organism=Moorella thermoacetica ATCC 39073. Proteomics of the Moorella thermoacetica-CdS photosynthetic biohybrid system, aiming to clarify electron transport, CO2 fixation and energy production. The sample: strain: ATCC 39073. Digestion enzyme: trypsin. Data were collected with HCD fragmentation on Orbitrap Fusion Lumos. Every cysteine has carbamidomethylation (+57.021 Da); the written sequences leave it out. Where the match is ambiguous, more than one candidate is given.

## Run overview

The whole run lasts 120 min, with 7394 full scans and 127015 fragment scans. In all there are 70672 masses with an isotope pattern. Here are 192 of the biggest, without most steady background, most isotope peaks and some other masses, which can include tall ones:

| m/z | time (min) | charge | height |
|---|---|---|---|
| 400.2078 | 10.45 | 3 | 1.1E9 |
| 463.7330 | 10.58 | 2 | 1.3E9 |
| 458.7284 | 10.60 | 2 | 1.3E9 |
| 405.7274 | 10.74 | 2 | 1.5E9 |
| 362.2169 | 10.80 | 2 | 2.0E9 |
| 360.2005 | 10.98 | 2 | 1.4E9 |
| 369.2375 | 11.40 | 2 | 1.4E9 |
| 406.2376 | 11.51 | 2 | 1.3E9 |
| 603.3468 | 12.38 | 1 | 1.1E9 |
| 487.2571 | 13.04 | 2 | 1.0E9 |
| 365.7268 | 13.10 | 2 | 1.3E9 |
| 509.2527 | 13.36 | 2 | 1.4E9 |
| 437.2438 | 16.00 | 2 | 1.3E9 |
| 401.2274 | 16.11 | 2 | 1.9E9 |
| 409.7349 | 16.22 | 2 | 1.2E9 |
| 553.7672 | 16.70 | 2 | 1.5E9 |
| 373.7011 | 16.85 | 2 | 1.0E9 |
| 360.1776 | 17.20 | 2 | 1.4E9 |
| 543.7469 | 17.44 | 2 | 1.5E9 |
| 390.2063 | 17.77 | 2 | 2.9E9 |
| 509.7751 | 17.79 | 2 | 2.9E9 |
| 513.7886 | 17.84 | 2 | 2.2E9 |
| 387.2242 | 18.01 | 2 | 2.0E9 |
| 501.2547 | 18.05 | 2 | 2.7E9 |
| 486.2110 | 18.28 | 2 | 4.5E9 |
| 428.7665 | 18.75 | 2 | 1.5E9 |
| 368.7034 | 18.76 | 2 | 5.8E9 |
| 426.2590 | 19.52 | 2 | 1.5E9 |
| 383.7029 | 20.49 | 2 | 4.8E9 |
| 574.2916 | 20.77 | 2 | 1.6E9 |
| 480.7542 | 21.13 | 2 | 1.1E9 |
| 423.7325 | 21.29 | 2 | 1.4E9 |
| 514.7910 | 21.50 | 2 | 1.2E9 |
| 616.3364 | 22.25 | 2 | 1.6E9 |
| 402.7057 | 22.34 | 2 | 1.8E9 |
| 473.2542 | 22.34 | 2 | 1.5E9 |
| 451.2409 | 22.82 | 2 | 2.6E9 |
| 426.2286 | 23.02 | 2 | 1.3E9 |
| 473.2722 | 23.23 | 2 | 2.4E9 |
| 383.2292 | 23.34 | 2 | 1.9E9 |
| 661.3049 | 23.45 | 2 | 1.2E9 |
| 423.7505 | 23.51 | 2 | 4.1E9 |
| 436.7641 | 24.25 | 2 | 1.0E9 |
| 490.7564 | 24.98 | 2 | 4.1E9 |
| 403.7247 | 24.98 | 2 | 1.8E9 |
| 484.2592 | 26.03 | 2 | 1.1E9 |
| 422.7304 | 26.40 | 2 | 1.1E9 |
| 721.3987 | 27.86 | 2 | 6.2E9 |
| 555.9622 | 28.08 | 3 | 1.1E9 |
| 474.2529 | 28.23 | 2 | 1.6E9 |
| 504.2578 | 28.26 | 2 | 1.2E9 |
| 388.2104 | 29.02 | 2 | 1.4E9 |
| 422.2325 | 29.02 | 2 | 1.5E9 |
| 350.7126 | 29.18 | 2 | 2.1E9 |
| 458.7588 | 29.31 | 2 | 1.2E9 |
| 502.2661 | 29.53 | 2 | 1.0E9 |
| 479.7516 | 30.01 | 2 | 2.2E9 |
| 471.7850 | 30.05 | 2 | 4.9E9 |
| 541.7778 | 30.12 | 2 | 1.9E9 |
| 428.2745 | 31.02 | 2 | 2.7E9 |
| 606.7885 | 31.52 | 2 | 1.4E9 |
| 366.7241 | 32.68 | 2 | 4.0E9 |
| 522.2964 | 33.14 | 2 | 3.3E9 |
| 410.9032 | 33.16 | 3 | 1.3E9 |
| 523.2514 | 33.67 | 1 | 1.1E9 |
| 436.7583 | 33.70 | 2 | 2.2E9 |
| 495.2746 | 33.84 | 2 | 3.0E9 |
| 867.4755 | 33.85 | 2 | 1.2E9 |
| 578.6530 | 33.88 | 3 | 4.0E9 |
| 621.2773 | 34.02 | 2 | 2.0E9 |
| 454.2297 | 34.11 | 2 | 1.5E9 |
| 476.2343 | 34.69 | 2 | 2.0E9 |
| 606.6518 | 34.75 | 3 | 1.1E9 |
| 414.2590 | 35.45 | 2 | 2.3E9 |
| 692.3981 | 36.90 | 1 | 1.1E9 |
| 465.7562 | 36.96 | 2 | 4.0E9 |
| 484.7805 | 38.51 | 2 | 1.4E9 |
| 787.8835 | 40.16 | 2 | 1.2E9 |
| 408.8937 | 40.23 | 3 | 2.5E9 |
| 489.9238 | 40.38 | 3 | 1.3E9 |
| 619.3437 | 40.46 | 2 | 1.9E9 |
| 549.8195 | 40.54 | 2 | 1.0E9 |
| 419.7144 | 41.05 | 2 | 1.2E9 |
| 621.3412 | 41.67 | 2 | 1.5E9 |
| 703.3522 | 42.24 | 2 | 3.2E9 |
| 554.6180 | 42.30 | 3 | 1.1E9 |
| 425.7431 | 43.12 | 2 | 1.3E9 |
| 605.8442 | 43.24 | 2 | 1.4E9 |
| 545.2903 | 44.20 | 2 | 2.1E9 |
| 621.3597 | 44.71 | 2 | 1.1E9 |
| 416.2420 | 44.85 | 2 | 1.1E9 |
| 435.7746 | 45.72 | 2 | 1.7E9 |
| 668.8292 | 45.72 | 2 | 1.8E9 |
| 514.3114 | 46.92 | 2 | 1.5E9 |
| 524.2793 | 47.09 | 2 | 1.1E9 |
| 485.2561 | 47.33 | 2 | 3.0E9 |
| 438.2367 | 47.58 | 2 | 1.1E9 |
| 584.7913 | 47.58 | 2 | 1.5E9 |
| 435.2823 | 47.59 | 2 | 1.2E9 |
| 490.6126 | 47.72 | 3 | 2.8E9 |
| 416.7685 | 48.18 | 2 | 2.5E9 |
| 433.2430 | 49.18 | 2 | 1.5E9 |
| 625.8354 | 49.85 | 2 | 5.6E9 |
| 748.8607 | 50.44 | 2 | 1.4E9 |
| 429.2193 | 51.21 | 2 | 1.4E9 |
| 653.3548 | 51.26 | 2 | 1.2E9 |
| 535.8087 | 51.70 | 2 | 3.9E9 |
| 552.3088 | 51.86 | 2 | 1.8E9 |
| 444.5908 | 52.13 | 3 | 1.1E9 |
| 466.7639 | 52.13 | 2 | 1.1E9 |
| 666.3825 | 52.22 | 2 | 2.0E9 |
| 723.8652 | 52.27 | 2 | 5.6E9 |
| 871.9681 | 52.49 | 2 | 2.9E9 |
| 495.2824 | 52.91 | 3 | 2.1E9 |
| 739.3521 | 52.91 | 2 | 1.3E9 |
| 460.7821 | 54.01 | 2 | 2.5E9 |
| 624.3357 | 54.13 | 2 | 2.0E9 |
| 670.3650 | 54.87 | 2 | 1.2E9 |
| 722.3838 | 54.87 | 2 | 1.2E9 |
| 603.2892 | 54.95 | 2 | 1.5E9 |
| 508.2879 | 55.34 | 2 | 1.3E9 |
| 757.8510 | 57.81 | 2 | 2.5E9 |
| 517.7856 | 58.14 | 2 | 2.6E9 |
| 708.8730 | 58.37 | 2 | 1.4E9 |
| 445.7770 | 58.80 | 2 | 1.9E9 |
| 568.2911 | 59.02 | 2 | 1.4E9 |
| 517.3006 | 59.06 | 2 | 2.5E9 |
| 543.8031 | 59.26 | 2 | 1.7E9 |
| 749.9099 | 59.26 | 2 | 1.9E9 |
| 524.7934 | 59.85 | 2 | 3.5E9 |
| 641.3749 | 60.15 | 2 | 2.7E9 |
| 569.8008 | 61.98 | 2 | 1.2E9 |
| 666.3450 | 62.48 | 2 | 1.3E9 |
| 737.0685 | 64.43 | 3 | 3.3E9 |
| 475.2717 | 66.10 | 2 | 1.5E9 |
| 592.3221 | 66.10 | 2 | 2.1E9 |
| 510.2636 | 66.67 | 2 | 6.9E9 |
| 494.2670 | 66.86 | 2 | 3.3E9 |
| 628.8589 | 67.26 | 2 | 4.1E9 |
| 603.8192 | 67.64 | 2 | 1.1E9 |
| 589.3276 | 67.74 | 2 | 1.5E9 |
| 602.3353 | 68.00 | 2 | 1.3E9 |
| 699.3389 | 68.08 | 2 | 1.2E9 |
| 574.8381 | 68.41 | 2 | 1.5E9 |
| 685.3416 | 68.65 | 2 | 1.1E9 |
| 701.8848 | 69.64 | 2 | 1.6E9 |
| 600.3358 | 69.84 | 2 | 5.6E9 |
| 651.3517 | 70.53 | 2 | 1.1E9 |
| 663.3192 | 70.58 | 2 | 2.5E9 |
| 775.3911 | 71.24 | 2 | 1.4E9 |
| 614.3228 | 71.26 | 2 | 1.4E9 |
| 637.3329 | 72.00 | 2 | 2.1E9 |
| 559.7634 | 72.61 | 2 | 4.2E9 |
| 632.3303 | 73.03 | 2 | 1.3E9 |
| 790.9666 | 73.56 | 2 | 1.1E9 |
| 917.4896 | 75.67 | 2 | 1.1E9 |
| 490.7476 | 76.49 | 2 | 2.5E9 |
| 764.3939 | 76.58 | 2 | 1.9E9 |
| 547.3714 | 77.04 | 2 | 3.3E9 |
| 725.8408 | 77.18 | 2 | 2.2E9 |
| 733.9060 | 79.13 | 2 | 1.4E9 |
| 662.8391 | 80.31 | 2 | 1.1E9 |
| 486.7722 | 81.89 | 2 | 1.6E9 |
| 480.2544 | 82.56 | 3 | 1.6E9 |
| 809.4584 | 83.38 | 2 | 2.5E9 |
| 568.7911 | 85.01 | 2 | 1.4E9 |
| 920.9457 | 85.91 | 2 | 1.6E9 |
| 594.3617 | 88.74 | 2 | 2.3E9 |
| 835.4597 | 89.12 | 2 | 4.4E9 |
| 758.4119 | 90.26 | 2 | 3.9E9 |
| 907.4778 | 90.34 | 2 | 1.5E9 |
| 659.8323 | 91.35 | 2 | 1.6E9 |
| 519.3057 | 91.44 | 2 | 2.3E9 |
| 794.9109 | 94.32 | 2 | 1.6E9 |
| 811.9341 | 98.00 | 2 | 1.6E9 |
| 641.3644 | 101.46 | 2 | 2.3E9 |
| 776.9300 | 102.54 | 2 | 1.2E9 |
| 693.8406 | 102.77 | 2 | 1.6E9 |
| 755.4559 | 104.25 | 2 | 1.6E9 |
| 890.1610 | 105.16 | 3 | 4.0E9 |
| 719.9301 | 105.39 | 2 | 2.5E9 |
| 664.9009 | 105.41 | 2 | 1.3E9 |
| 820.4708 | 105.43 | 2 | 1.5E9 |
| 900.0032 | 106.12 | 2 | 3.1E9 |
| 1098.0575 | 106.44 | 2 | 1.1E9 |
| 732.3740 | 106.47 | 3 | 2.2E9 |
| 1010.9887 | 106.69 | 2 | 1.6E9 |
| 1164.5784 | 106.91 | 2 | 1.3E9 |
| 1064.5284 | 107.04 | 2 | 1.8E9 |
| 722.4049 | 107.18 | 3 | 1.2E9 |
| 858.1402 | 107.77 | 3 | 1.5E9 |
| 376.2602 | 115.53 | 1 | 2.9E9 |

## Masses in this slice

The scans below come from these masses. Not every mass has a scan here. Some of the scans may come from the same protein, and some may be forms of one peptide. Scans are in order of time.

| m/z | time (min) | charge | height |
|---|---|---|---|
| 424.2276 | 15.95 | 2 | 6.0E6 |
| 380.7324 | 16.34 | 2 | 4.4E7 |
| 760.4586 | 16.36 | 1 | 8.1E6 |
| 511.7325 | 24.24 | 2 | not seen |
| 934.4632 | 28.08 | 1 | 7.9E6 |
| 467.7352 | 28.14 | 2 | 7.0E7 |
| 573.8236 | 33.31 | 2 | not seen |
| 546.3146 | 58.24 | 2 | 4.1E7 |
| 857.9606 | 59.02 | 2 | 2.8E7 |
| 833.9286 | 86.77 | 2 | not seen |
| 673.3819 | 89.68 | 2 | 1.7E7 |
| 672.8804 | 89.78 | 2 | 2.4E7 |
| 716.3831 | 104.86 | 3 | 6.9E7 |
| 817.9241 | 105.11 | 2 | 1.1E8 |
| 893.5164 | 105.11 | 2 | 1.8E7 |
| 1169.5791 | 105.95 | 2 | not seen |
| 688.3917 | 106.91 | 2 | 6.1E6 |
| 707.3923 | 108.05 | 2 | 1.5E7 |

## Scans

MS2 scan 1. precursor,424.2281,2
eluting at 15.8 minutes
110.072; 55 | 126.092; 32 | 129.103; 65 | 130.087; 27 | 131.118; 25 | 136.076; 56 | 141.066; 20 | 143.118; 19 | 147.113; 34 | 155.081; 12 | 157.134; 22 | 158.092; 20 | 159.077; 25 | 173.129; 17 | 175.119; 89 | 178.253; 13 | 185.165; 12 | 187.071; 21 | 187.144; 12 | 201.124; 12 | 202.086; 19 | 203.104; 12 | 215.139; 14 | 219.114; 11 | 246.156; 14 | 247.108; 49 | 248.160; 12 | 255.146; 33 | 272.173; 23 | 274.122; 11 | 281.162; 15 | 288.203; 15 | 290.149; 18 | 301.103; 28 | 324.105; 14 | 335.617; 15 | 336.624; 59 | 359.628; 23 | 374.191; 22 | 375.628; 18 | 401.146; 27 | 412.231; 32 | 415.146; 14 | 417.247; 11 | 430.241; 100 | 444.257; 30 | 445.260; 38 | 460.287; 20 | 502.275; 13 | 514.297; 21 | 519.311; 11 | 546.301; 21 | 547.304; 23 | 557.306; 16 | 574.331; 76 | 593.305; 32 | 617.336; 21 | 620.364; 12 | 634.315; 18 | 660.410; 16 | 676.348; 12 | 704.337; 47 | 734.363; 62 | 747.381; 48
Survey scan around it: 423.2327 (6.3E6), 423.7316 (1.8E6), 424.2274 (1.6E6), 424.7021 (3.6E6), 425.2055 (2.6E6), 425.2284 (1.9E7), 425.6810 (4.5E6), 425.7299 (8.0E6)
Annotation: 158.09 (y1-NH3); 175.12 (y1); 246.16 (y2); 274.12 (b2); 460.29 (y4); 557.31 (y5-NH3); 574.33 (y5); 734.36 (y6)
Best hit: LCNTIAR (confidence 99%)

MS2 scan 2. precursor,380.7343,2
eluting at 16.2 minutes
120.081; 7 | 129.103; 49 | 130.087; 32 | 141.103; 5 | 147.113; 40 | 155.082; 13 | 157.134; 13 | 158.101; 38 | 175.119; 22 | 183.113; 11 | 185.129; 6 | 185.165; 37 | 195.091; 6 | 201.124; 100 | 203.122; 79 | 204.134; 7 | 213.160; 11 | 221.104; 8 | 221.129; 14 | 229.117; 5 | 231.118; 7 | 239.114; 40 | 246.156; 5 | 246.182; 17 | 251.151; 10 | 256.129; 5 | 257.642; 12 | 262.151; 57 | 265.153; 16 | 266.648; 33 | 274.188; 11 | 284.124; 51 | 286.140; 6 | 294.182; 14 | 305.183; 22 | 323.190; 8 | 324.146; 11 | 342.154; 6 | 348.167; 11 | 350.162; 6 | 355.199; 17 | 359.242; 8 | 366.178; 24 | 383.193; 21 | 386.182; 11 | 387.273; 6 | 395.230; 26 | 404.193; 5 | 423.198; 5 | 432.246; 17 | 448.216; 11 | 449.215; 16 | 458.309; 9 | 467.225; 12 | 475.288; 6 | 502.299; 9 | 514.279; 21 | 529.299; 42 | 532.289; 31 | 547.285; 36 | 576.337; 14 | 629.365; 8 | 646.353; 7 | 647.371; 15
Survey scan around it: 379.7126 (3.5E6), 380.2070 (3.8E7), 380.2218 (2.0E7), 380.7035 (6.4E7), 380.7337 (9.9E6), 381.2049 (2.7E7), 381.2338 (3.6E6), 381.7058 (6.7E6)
Annotation: 129.10 (y1-H2O); 130.09 (y1-NH3); 147.11 (y1); 157.13 (a2); 185.13 (b2); 201.12 (y4-NH3^2+); 204.13 (y2); 305.18 (y3); 475.29 (y5); 576.34 (y6); 629.37 (y7-H2O); 647.37 (y7)
Best hit: IATGITGK (confidence 90%)

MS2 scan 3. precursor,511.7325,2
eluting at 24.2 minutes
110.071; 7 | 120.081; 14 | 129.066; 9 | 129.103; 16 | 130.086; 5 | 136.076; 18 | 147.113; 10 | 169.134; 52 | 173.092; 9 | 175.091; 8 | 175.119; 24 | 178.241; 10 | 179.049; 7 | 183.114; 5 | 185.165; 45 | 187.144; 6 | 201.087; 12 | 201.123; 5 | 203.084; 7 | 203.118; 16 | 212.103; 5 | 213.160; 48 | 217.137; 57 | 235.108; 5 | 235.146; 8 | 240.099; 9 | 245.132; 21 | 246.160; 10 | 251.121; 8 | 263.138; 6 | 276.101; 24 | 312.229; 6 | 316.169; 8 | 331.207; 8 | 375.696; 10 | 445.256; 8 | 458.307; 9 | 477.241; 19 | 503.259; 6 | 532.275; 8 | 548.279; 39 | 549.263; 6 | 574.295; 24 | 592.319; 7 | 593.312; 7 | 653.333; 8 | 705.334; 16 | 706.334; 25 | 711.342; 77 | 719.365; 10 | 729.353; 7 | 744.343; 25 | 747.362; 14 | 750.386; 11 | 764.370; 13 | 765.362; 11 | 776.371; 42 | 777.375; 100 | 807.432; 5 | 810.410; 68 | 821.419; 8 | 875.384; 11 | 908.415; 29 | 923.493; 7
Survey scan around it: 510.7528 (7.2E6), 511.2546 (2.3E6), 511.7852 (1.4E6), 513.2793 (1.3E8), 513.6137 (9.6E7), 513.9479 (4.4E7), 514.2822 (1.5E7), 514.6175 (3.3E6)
Annotation: 120.08 (F immonium); 179.05 (y1); 251.12 (a2); 276.10 (y2); 549.26 (b4); 719.37 (a6); 729.35 (b6-H2O); 744.34 (y6); 747.36 (b6); 875.38 (y7)
Best hit: FMNRPTPC (confidence 80%)

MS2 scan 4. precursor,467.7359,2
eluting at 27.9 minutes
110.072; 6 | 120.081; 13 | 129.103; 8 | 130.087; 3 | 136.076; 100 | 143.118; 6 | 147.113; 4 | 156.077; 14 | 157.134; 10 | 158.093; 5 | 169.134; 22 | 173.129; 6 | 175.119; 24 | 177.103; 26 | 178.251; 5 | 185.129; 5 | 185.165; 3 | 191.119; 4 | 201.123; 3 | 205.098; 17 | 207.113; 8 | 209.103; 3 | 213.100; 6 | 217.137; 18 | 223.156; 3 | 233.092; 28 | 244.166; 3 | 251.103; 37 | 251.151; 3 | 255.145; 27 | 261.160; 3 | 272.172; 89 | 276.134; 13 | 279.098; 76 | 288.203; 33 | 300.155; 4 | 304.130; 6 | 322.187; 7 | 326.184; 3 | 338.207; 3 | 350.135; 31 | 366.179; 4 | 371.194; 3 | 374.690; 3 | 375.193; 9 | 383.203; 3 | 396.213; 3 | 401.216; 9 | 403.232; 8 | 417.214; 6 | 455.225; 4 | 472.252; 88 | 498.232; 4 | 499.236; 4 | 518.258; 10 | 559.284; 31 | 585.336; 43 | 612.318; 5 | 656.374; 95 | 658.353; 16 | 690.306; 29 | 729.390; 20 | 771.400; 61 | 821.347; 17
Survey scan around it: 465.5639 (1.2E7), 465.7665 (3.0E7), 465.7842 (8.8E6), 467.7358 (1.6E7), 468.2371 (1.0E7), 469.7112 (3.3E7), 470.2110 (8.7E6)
Annotation: 136.08 (Y immonium); 157.13 (internal-AL-CO); 158.09 (y1-NH3); 175.12 (y1); 185.13 (internal-AL); 251.10 (a2); 255.15 (y2-NH3); 272.17 (y2); 279.10 (b2); 300.16 (internal-DAL); 350.14 (b3); 371.19 (internal-DALA); 383.20 (y3-H2O); 401.22 (y3); 455.23 (y4-NH3); 472.25 (y4); 585.34 (y5); 656.37 (y6); 771.40 (y7)
Best hit: YDALAEPR (confidence 99%)

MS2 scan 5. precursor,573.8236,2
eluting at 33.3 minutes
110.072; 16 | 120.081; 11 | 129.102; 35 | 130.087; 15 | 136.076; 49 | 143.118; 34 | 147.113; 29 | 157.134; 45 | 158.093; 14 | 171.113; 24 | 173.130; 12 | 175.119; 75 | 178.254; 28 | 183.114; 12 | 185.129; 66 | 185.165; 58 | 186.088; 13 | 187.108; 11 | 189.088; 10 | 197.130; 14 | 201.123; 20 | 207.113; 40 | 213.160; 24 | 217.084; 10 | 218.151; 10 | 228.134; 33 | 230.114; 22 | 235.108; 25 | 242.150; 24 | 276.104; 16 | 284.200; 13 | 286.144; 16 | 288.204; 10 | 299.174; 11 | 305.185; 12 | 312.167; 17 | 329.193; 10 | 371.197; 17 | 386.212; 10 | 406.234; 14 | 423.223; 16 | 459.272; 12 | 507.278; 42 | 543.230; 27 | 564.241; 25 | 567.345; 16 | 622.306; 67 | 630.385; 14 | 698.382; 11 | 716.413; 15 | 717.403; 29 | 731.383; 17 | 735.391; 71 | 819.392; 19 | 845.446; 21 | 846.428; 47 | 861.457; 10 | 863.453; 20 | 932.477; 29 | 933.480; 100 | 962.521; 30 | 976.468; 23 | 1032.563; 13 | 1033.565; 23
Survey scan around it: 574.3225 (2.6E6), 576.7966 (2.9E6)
Annotation: -
Best hit: no reliable match

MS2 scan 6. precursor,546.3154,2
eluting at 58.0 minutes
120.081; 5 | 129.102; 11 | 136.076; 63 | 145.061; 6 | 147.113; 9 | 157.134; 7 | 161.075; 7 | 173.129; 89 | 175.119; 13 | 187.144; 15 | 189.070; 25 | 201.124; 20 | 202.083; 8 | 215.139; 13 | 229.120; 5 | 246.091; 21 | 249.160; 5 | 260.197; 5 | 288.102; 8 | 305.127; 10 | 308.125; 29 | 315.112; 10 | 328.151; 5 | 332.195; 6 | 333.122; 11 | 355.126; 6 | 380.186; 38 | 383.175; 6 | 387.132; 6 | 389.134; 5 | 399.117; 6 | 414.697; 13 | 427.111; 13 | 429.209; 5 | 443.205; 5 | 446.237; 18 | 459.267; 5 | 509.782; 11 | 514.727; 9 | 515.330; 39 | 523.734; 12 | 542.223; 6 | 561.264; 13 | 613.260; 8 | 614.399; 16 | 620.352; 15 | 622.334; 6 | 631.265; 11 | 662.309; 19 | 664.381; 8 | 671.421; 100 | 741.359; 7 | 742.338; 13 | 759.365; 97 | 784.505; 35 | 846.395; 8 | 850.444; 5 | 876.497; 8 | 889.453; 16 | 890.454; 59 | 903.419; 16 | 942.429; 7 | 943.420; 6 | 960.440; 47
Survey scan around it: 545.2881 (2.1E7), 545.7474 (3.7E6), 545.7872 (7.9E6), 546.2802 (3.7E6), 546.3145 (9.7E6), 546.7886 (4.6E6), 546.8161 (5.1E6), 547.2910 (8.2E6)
Annotation: 136.08 (Y immonium); 145.06 (b2); 175.12 (y1); 308.13 (b3); 515.33 (y5); 614.40 (y6); 671.42 (y7); 784.51 (y8)
Best hit: SGYLGVGIVAR (confidence 99%)

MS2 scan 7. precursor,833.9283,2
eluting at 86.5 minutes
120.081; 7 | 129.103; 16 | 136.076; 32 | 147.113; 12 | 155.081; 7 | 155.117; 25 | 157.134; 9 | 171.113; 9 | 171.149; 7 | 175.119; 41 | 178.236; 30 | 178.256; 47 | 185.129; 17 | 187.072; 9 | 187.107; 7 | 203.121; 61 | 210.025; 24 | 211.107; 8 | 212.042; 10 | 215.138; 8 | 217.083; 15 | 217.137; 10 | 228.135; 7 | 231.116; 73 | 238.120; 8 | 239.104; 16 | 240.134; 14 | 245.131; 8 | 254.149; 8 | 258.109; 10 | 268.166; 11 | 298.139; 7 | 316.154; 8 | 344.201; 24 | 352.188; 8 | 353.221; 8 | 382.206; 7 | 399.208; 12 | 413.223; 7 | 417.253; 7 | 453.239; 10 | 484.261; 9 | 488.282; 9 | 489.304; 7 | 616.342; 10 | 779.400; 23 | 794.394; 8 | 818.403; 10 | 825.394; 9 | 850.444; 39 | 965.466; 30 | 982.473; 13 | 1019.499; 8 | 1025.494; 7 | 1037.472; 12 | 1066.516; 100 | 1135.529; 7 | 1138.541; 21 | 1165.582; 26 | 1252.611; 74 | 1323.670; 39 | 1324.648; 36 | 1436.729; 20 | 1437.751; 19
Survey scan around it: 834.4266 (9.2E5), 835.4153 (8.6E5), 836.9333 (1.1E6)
Annotation: 136.08 (Y immonium); 157.13 (internal-LA-CO); 175.12 (y1); 185.13 (internal-LA); 187.07 (internal-DA); 187.11 (internal-SV); 203.12 (a2); 217.08 (internal-TD); 217.14 (internal-ML-CO); 231.12 (b2); 245.13 (internal-ML); 344.20 (b3); 417.25 (y3); 484.26 (b5-H2O); 488.28 (y4); 616.34 (y5); 779.40 (y6); 850.44 (y7); 965.47 (y8); 1066.52 (y9); 1165.58 (y10); 1252.61 (y11); 1323.67 (y12); 1436.73 (y13)
Best hit: VMLASVTDAYQAIER (confidence 99%)

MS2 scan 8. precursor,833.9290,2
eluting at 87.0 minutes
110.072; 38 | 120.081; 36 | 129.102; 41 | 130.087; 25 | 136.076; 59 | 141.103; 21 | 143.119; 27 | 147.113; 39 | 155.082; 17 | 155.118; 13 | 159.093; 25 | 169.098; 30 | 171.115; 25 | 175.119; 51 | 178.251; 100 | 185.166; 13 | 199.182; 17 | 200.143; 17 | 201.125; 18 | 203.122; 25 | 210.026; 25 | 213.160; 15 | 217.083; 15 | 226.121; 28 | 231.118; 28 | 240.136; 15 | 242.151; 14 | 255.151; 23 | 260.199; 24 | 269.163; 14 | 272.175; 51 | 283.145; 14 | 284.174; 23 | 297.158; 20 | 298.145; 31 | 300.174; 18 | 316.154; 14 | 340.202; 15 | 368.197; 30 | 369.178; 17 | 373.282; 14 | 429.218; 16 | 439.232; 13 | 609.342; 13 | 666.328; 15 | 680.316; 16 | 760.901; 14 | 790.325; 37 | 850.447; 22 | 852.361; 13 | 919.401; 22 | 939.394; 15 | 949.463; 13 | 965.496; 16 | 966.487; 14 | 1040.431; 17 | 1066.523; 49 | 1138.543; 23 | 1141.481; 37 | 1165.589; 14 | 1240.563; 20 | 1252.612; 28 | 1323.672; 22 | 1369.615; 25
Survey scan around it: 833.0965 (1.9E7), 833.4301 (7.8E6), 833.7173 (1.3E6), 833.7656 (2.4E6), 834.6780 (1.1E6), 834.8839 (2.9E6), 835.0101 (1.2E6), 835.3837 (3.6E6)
Same precursor as scan 7. Shared peaks include scan 7's b2, y1, y7, y9, y10, y11 and y12.
Annotation: 136.08 (Y immonium); 175.12 (y1); 203.12 (a2); 231.12 (b2); 850.45 (y7); 1066.52 (y9); 1165.59 (y10); 1252.61 (y11); 1323.67 (y12)
Best hit: VMLASVTDAYQAIER (confidence 99%)
Likely also present: WLEVTTSGDWSEMK (2+, m/z 834.88): 147.11 (y1); 300.17 (b2); 429.22 (b3); 680.32 (y5); 852.36 (y7); 939.39 (y8); 1240.56 (y11)

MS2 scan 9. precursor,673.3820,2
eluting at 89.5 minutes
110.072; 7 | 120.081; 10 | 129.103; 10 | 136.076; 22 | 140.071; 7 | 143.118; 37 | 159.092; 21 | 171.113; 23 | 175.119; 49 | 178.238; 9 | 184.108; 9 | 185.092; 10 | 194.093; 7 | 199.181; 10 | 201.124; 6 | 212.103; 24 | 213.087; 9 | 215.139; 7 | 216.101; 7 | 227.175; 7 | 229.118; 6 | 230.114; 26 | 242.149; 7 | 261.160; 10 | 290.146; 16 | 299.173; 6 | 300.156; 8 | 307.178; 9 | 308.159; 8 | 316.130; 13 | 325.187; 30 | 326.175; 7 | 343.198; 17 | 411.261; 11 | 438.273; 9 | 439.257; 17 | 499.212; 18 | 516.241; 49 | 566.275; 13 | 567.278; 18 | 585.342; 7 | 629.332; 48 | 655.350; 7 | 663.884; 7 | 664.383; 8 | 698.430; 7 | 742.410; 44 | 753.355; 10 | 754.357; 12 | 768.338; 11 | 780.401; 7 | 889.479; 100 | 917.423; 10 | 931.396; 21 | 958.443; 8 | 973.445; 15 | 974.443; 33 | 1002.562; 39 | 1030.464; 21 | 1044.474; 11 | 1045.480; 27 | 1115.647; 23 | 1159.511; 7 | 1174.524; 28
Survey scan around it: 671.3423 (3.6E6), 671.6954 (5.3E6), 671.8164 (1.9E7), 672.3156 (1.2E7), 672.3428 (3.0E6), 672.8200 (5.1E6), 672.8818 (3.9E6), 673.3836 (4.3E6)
Annotation: 120.08 (F immonium); 175.12 (y1); 199.18 (internal-LI-CO); 212.10 (b2-H2O); 213.09 (b2-NH3); 215.14 (internal-TL); 227.18 (internal-LI); 230.11 (b2); 261.16 (internal-IF); 290.15 (y2); 325.19 (b3-H2O); 326.18 (b3-NH3); 343.20 (b3); 438.27 (b4-H2O); 439.26 (b4-NH3); 499.21 (y4-NH3); 516.24 (y4); 585.34 (b5-H2O); 629.33 (y5); 698.43 (b6-H2O); 742.41 (y6); 889.48 (y7); 1002.56 (y8); 1115.65 (y9)
Best hit: QTLIFIIPEDR with an M+1 precursor (confidence 99%)

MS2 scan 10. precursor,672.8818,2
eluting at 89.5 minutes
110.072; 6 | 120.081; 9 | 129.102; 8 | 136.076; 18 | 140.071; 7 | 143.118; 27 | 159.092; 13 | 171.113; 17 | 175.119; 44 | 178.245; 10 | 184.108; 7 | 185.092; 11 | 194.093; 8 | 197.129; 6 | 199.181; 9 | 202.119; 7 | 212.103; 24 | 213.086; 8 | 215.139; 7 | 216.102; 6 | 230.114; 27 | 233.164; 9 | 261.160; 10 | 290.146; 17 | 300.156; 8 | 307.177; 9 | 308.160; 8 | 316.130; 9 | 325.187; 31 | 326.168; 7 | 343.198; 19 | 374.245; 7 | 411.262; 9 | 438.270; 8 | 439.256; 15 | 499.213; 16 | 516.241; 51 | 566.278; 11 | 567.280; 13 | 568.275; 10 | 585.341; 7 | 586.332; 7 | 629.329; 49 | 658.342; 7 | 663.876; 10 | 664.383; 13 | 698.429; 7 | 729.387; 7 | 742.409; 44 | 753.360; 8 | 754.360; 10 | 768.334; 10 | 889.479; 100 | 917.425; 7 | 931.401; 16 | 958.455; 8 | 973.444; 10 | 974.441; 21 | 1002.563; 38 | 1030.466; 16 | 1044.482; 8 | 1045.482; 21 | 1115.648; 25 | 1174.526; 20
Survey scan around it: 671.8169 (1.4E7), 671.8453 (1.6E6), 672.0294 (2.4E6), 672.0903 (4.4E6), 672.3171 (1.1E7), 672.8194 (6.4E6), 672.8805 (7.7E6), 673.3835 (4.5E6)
Annotation: 120.08 (F immonium); 175.12 (y1); 197.13 (internal-TL-H2O); 202.12 (a2); 212.10 (b2-H2O); 213.09 (b2-NH3); 215.14 (internal-TL); 230.11 (b2); 233.16 (internal-IF-CO); 261.16 (internal-IF); 290.15 (y2); 325.19 (b3-H2O); 326.17 (b3-NH3); 343.20 (b3); 374.25 (internal-LIF); 438.27 (b4-H2O); 439.26 (b4-NH3); 499.21 (y4-NH3); 516.24 (y4); 585.34 (b5-H2O); 629.33 (y5); 663.88 (precursor-H2O^2+); 664.38 (precursor-H2O^2+ 13C); 698.43 (b6-H2O); 742.41 (y6); 889.48 (y7); 1002.56 (y8); 1115.65 (y9)
Best hit: QTLIFIIPEDR (confidence 99%)

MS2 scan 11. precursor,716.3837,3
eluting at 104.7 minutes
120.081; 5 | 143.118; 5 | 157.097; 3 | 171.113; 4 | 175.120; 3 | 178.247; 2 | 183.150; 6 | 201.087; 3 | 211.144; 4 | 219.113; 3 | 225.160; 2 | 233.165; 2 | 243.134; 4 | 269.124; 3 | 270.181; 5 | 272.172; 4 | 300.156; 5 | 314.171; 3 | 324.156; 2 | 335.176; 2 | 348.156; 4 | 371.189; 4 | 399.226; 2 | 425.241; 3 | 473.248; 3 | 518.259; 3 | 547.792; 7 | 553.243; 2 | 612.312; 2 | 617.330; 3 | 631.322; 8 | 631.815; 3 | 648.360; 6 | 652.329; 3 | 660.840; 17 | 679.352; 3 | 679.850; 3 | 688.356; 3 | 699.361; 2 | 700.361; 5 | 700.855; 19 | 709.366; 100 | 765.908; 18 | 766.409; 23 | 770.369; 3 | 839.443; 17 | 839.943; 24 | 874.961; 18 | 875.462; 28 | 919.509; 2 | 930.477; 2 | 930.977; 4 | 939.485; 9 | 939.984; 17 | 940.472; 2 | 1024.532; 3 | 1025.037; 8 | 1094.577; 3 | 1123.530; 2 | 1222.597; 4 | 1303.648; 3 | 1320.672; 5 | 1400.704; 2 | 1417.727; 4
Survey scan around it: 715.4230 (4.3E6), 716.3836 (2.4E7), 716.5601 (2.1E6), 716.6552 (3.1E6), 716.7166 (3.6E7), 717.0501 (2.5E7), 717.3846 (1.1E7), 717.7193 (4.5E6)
Annotation: 120.08 (F immonium); 143.12 (internal-GL-CO); 157.10 (b2); 171.11 (internal-GL); 175.12 (y1); 183.15 (internal-LP-CO); 201.09 (internal-EA); 211.14 (internal-LP); 219.11 (internal-AF); 243.13 (internal-LE); 270.18 (b3); 272.17 (y2); 300.16 (internal-GLE); 314.17 (internal-LEA); 324.16 (internal-PPE); 348.16 (internal-EAF); 399.23 (b4); 547.79 (y9^2+); 612.31 (y10^2+); 617.33 (b6); 648.36 (y5); 652.33 (y11-NH3^2+); 660.84 (y11^2+); 700.36 (y12-H2O^2+); 700.86 (y12-NH3^2+); 709.37 (y12^2+); 765.91 (y13^2+); 766.41 (y13^2+ 13C); 839.44 (y14^2+); 839.94 (y14^2+ 13C); 874.96 (y15^2+); 875.46 (y15^2+ 13C); 930.48 (y16-H2O^2+); 930.98 (y16-NH3^2+); 939.49 (y16^2+); 939.98 (y16^2+ 13C); 1024.53 (y18^2+); 1025.04 (y18^2+ 13C); 1094.58 (y9); 1303.65 (y11-NH3); 1320.67 (y11); 1400.70 (y12-NH3); 1417.73 (y12)
Best hit: VGLEAFLPPEGFLEGYRPR (confidence 99%)

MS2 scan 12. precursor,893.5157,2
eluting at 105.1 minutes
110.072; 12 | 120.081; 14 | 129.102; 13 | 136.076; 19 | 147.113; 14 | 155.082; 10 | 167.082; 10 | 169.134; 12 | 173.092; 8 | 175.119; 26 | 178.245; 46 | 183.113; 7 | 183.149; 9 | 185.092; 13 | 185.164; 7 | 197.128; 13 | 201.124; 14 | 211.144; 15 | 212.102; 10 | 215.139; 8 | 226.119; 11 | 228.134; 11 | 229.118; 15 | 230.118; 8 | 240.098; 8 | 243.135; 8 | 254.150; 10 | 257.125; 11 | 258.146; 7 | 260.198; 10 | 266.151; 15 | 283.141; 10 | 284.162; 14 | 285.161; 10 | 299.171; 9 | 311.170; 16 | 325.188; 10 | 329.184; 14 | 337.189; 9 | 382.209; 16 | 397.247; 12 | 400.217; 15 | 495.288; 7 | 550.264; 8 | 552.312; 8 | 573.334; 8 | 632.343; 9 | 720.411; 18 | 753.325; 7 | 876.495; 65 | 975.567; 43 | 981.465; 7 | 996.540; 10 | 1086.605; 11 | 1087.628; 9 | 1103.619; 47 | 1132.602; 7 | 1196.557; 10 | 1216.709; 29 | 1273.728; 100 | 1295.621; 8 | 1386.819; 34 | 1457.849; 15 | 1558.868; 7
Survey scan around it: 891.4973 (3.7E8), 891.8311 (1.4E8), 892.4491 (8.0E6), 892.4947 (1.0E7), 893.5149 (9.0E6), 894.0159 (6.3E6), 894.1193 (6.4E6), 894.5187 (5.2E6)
Annotation: 120.08 (F immonium); 155.08 (internal-TA-H2O); 173.09 (internal-TA); 175.12 (y1); 183.11 (internal-VT-H2O); 201.12 (internal-VT); 215.14 (internal-EI-CO); 228.13 (b3); 243.14 (internal-EI); 258.15 (internal-GVT); 299.17 (internal-GLQ); 311.17 (b4-H2O); 329.18 (b4); 382.21 (b5-H2O); 400.22 (b5); 495.29 (b6-H2O); 552.31 (y10^2+); 573.33 (y5); 720.41 (y6); 876.50 (y8); 975.57 (y9); 1086.61 (y10-NH3); 1103.62 (y10); 1216.71 (y11); 1273.73 (y12); 1386.82 (y13); 1457.85 (y14); 1558.87 (y15)
Best hit: AGVTALGLQVGVFGEIVR (confidence 99%)

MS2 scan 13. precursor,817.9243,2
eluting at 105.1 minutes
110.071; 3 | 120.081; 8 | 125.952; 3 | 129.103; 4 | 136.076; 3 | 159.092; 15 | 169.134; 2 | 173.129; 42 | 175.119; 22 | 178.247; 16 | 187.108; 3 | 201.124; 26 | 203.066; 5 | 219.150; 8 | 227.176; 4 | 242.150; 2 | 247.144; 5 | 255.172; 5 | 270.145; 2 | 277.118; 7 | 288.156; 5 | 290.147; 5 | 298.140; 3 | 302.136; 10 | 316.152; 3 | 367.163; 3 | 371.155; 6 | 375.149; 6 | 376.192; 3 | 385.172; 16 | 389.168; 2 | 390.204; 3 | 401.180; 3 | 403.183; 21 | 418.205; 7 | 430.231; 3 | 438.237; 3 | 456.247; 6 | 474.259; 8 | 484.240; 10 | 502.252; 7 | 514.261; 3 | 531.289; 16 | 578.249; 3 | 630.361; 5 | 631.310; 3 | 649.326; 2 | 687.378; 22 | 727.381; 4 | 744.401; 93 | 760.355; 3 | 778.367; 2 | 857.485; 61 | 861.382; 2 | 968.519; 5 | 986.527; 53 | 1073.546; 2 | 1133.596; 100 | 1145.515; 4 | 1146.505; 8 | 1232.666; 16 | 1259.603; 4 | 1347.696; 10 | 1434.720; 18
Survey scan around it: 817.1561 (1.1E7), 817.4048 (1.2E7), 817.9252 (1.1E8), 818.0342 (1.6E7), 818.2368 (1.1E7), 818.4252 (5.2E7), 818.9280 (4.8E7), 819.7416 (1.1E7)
Annotation: 120.08 (F immonium); 173.13 (a2); 175.12 (y1); 201.12 (b2); 203.07 (internal-SD); 219.15 (internal-VF-CO); 242.15 (internal-LQ); 247.14 (internal-VF); 270.15 (b3-H2O); 277.12 (internal-FE); 288.16 (b3); 290.15 (y2); 298.14 (internal-LSD-H2O); 302.14 (internal-SDV); 316.15 (internal-LSD); 385.17 (b4-H2O); 390.20 (internal-FEL); 401.18 (y3-NH3); 403.18 (b4); 418.21 (y3); 456.25 (internal-VLQD); 474.26 (a5); 484.24 (b5-H2O); 502.25 (b5); 514.26 (y4-NH3); 531.29 (y4); 630.36 (y5); 631.31 (b6-H2O); 649.33 (b6); 687.38 (y6); 727.38 (y7-NH3); 744.40 (y7); 760.36 (b7-H2O); 778.37 (b7); 857.49 (y8); 968.52 (y9-H2O); 986.53 (y9); 1133.60 (y10); 1232.67 (y11); 1347.70 (y12); 1434.72 (y13)
Best hit: SLSDVFELGGVLQDR (confidence 99%)

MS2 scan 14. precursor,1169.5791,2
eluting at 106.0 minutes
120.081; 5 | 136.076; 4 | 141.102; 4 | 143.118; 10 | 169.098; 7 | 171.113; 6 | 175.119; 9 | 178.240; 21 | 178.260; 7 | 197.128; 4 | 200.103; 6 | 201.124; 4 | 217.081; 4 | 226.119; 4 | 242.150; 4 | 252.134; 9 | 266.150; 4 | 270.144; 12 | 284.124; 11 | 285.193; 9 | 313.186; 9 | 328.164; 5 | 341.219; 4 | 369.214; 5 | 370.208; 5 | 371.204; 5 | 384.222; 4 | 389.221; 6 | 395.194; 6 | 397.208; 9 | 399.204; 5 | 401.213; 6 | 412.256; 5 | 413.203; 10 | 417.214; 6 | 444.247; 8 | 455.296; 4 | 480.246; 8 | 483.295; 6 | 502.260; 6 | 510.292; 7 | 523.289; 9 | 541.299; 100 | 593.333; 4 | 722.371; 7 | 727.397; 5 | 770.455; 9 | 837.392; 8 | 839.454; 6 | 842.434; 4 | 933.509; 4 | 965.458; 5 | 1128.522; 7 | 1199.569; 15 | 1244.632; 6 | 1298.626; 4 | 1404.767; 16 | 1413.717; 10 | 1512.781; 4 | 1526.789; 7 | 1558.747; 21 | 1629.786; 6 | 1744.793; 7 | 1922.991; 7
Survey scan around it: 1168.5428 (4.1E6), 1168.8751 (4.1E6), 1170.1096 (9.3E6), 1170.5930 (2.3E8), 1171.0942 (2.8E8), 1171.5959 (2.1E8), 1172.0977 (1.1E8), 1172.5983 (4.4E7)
Annotation: 120.08 (F immonium); 136.08 (Y immonium); 175.12 (y1); 200.10 (b3); 328.16 (b4); 770.46 (y8); 933.51 (y9); 1404.77 (y13)
Best hit: AGAQEVDFDPLNFYPAAVSGIR with an M+1 precursor (confidence 75%)

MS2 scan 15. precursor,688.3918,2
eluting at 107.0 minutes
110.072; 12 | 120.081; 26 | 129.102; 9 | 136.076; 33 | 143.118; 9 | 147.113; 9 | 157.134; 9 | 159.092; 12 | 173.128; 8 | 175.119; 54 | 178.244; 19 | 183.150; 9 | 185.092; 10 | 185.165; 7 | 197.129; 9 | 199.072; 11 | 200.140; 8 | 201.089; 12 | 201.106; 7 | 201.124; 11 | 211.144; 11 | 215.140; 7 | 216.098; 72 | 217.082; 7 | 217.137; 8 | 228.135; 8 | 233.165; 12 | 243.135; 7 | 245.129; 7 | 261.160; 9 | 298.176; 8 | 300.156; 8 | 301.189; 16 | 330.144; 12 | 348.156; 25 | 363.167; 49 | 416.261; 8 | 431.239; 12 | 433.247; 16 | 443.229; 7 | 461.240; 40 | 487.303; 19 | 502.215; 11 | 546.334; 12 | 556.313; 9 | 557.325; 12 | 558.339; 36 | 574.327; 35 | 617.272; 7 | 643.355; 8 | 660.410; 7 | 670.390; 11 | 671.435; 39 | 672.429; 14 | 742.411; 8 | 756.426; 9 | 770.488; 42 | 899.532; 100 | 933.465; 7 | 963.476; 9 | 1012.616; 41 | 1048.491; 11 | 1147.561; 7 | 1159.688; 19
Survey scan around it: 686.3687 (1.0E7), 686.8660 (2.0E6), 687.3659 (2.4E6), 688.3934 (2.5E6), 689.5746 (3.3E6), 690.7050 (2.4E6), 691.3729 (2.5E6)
Annotation: 120.08 (F immonium); 175.12 (y1); 199.07 (b2-NH3); 215.14 (internal-IE-CO); 216.10 (b2); 233.17 (internal-FI-CO); 243.14 (internal-IE); 261.16 (internal-FI); 363.17 (b3); 416.26 (y3); 487.30 (y4); 558.34 (y5); 770.49 (y7); 899.53 (y8); 1012.62 (y9); 1159.69 (y10)
Best hit: TNFIEVLAAQLR with an M+1 precursor (confidence 99%)

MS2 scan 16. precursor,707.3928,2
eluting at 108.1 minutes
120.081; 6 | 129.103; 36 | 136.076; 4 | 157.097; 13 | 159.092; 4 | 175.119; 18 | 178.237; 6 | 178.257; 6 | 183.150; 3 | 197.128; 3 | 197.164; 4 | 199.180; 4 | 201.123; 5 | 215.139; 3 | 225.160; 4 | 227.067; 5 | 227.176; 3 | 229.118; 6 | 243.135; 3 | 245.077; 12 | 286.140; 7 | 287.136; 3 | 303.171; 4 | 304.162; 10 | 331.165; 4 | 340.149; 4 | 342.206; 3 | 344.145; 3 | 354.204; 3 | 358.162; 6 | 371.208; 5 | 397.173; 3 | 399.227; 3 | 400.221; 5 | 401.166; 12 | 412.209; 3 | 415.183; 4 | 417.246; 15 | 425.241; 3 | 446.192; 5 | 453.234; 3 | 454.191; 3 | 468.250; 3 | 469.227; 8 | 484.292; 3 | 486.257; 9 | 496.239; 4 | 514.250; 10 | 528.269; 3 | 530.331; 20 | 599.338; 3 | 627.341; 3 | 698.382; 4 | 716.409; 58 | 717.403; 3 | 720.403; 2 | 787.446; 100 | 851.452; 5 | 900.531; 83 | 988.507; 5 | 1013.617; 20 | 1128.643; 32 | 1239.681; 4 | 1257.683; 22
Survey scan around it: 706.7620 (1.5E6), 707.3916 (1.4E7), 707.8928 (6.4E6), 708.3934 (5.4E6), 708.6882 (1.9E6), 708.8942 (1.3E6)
Annotation: 129.10 (a2); 157.10 (b2); 159.09 (W immonium); 175.12 (y1); 199.18 (internal-LL-CO); 201.12 (internal-VE-CO); 215.14 (internal-LE-CO); 227.07 (internal-ED-H2O); 227.18 (internal-LL); 229.12 (internal-VE); 243.14 (internal-LE); 245.08 (internal-ED); 286.14 (b3); 287.14 (y2-NH3); 304.16 (y2); 340.15 (internal-EDL-H2O); 344.15 (internal-VED); 358.16 (internal-EDL); 371.21 (internal-LAW); 400.22 (y3-NH3); 401.17 (b4); 417.25 (y3); 484.29 (internal-LLAW); 486.26 (a5); 496.24 (b5-H2O); 514.25 (b5); 530.33 (y4); 599.34 (a6); 627.34 (b6); 716.41 (y5); 787.45 (y6); 900.53 (y7); 1013.62 (y8); 1128.64 (y9); 1257.68 (y10)
Best hit: GVEDLLAWILER (confidence 99%)

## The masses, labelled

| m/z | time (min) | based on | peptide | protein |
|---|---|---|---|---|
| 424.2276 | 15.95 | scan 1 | LCNTIAR | Nitrite and sulphite reductase 4Fe-4S region (Q2RL53) |
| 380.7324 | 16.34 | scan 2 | IATGITGK | Nitrite and sulphite reductase 4Fe-4S region (Q2RL53) |
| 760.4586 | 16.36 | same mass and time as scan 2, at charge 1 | IATGITGK | Nitrite and sulphite reductase 4Fe-4S region (Q2RL53) |
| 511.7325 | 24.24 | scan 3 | FMNRPTPC (uncertain) | Nitrite and sulphite reductase 4Fe-4S region (Q2RL53), if the peptide is right |
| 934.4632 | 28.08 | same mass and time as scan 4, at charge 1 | YDALAEPR | Nitrite and sulphite reductase 4Fe-4S region (Q2RL53) |
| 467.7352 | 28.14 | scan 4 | YDALAEPR | Nitrite and sulphite reductase 4Fe-4S region (Q2RL53) |
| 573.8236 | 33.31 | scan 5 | unassigned | - |
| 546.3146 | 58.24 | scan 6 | SGYLGVGIVAR | Nitrite and sulphite reductase 4Fe-4S region (Q2RL53) |
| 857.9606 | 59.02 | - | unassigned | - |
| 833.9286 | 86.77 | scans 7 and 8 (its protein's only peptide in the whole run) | VMLASVTDAYQAIER | Radical SAM superfamily protein (A0A1D7XAJ8) (rests on one peptide) |
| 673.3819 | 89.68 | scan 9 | QTLIFIIPEDR with an M+1 precursor | Nitrite and sulphite reductase 4Fe-4S region (Q2RL53) |
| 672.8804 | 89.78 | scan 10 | QTLIFIIPEDR | Nitrite and sulphite reductase 4Fe-4S region (Q2RL53) |
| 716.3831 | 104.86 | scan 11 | VGLEAFLPPEGFLEGYRPR | Nitrite and sulphite reductase 4Fe-4S region (Q2RL53) |
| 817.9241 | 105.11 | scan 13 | SLSDVFELGGVLQDR | Nitrite and sulphite reductase 4Fe-4S region (Q2RL53) |
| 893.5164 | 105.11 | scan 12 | AGVTALGLQVGVFGEIVR | Nitrite and sulphite reductase 4Fe-4S region (Q2RL53) |
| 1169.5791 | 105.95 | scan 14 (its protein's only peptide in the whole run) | AGAQEVDFDPLNFYPAAVSGIR with an M+1 precursor (uncertain) | Radical SAM superfamily protein (A0A1D7XAJ8), if the peptide is right (rests on one peptide) |
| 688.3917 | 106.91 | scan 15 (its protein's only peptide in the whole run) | TNFIEVLAAQLR with an M+1 precursor | Radical SAM superfamily protein (A0A1D7XAJ8) (rests on one peptide) |
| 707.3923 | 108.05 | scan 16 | GVEDLLAWILER | Nitrite and sulphite reductase 4Fe-4S region (Q2RL53) |

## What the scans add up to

- Scans 1, 2, 4, 6, 9, 10, 11, 12, 13 and 16: 9 peptides of Nitrite and sulphite reductase 4Fe-4S region (Moth_0506, Q2RL53). These scans cover residues 10-20, 50-60, 66-83, 98-112, 170-197 and 200-225 of its 236 residues. Scan 3 may belong here too.
- Scans 7, 8 and 15: 2 peptides of Radical SAM superfamily protein (Maut_01443, A0A1D7XAJ8, Neomoorella thermoacetica). These scans cover residues 72-83 and 90-104 of its 272 residues. Scan 14 may belong here too.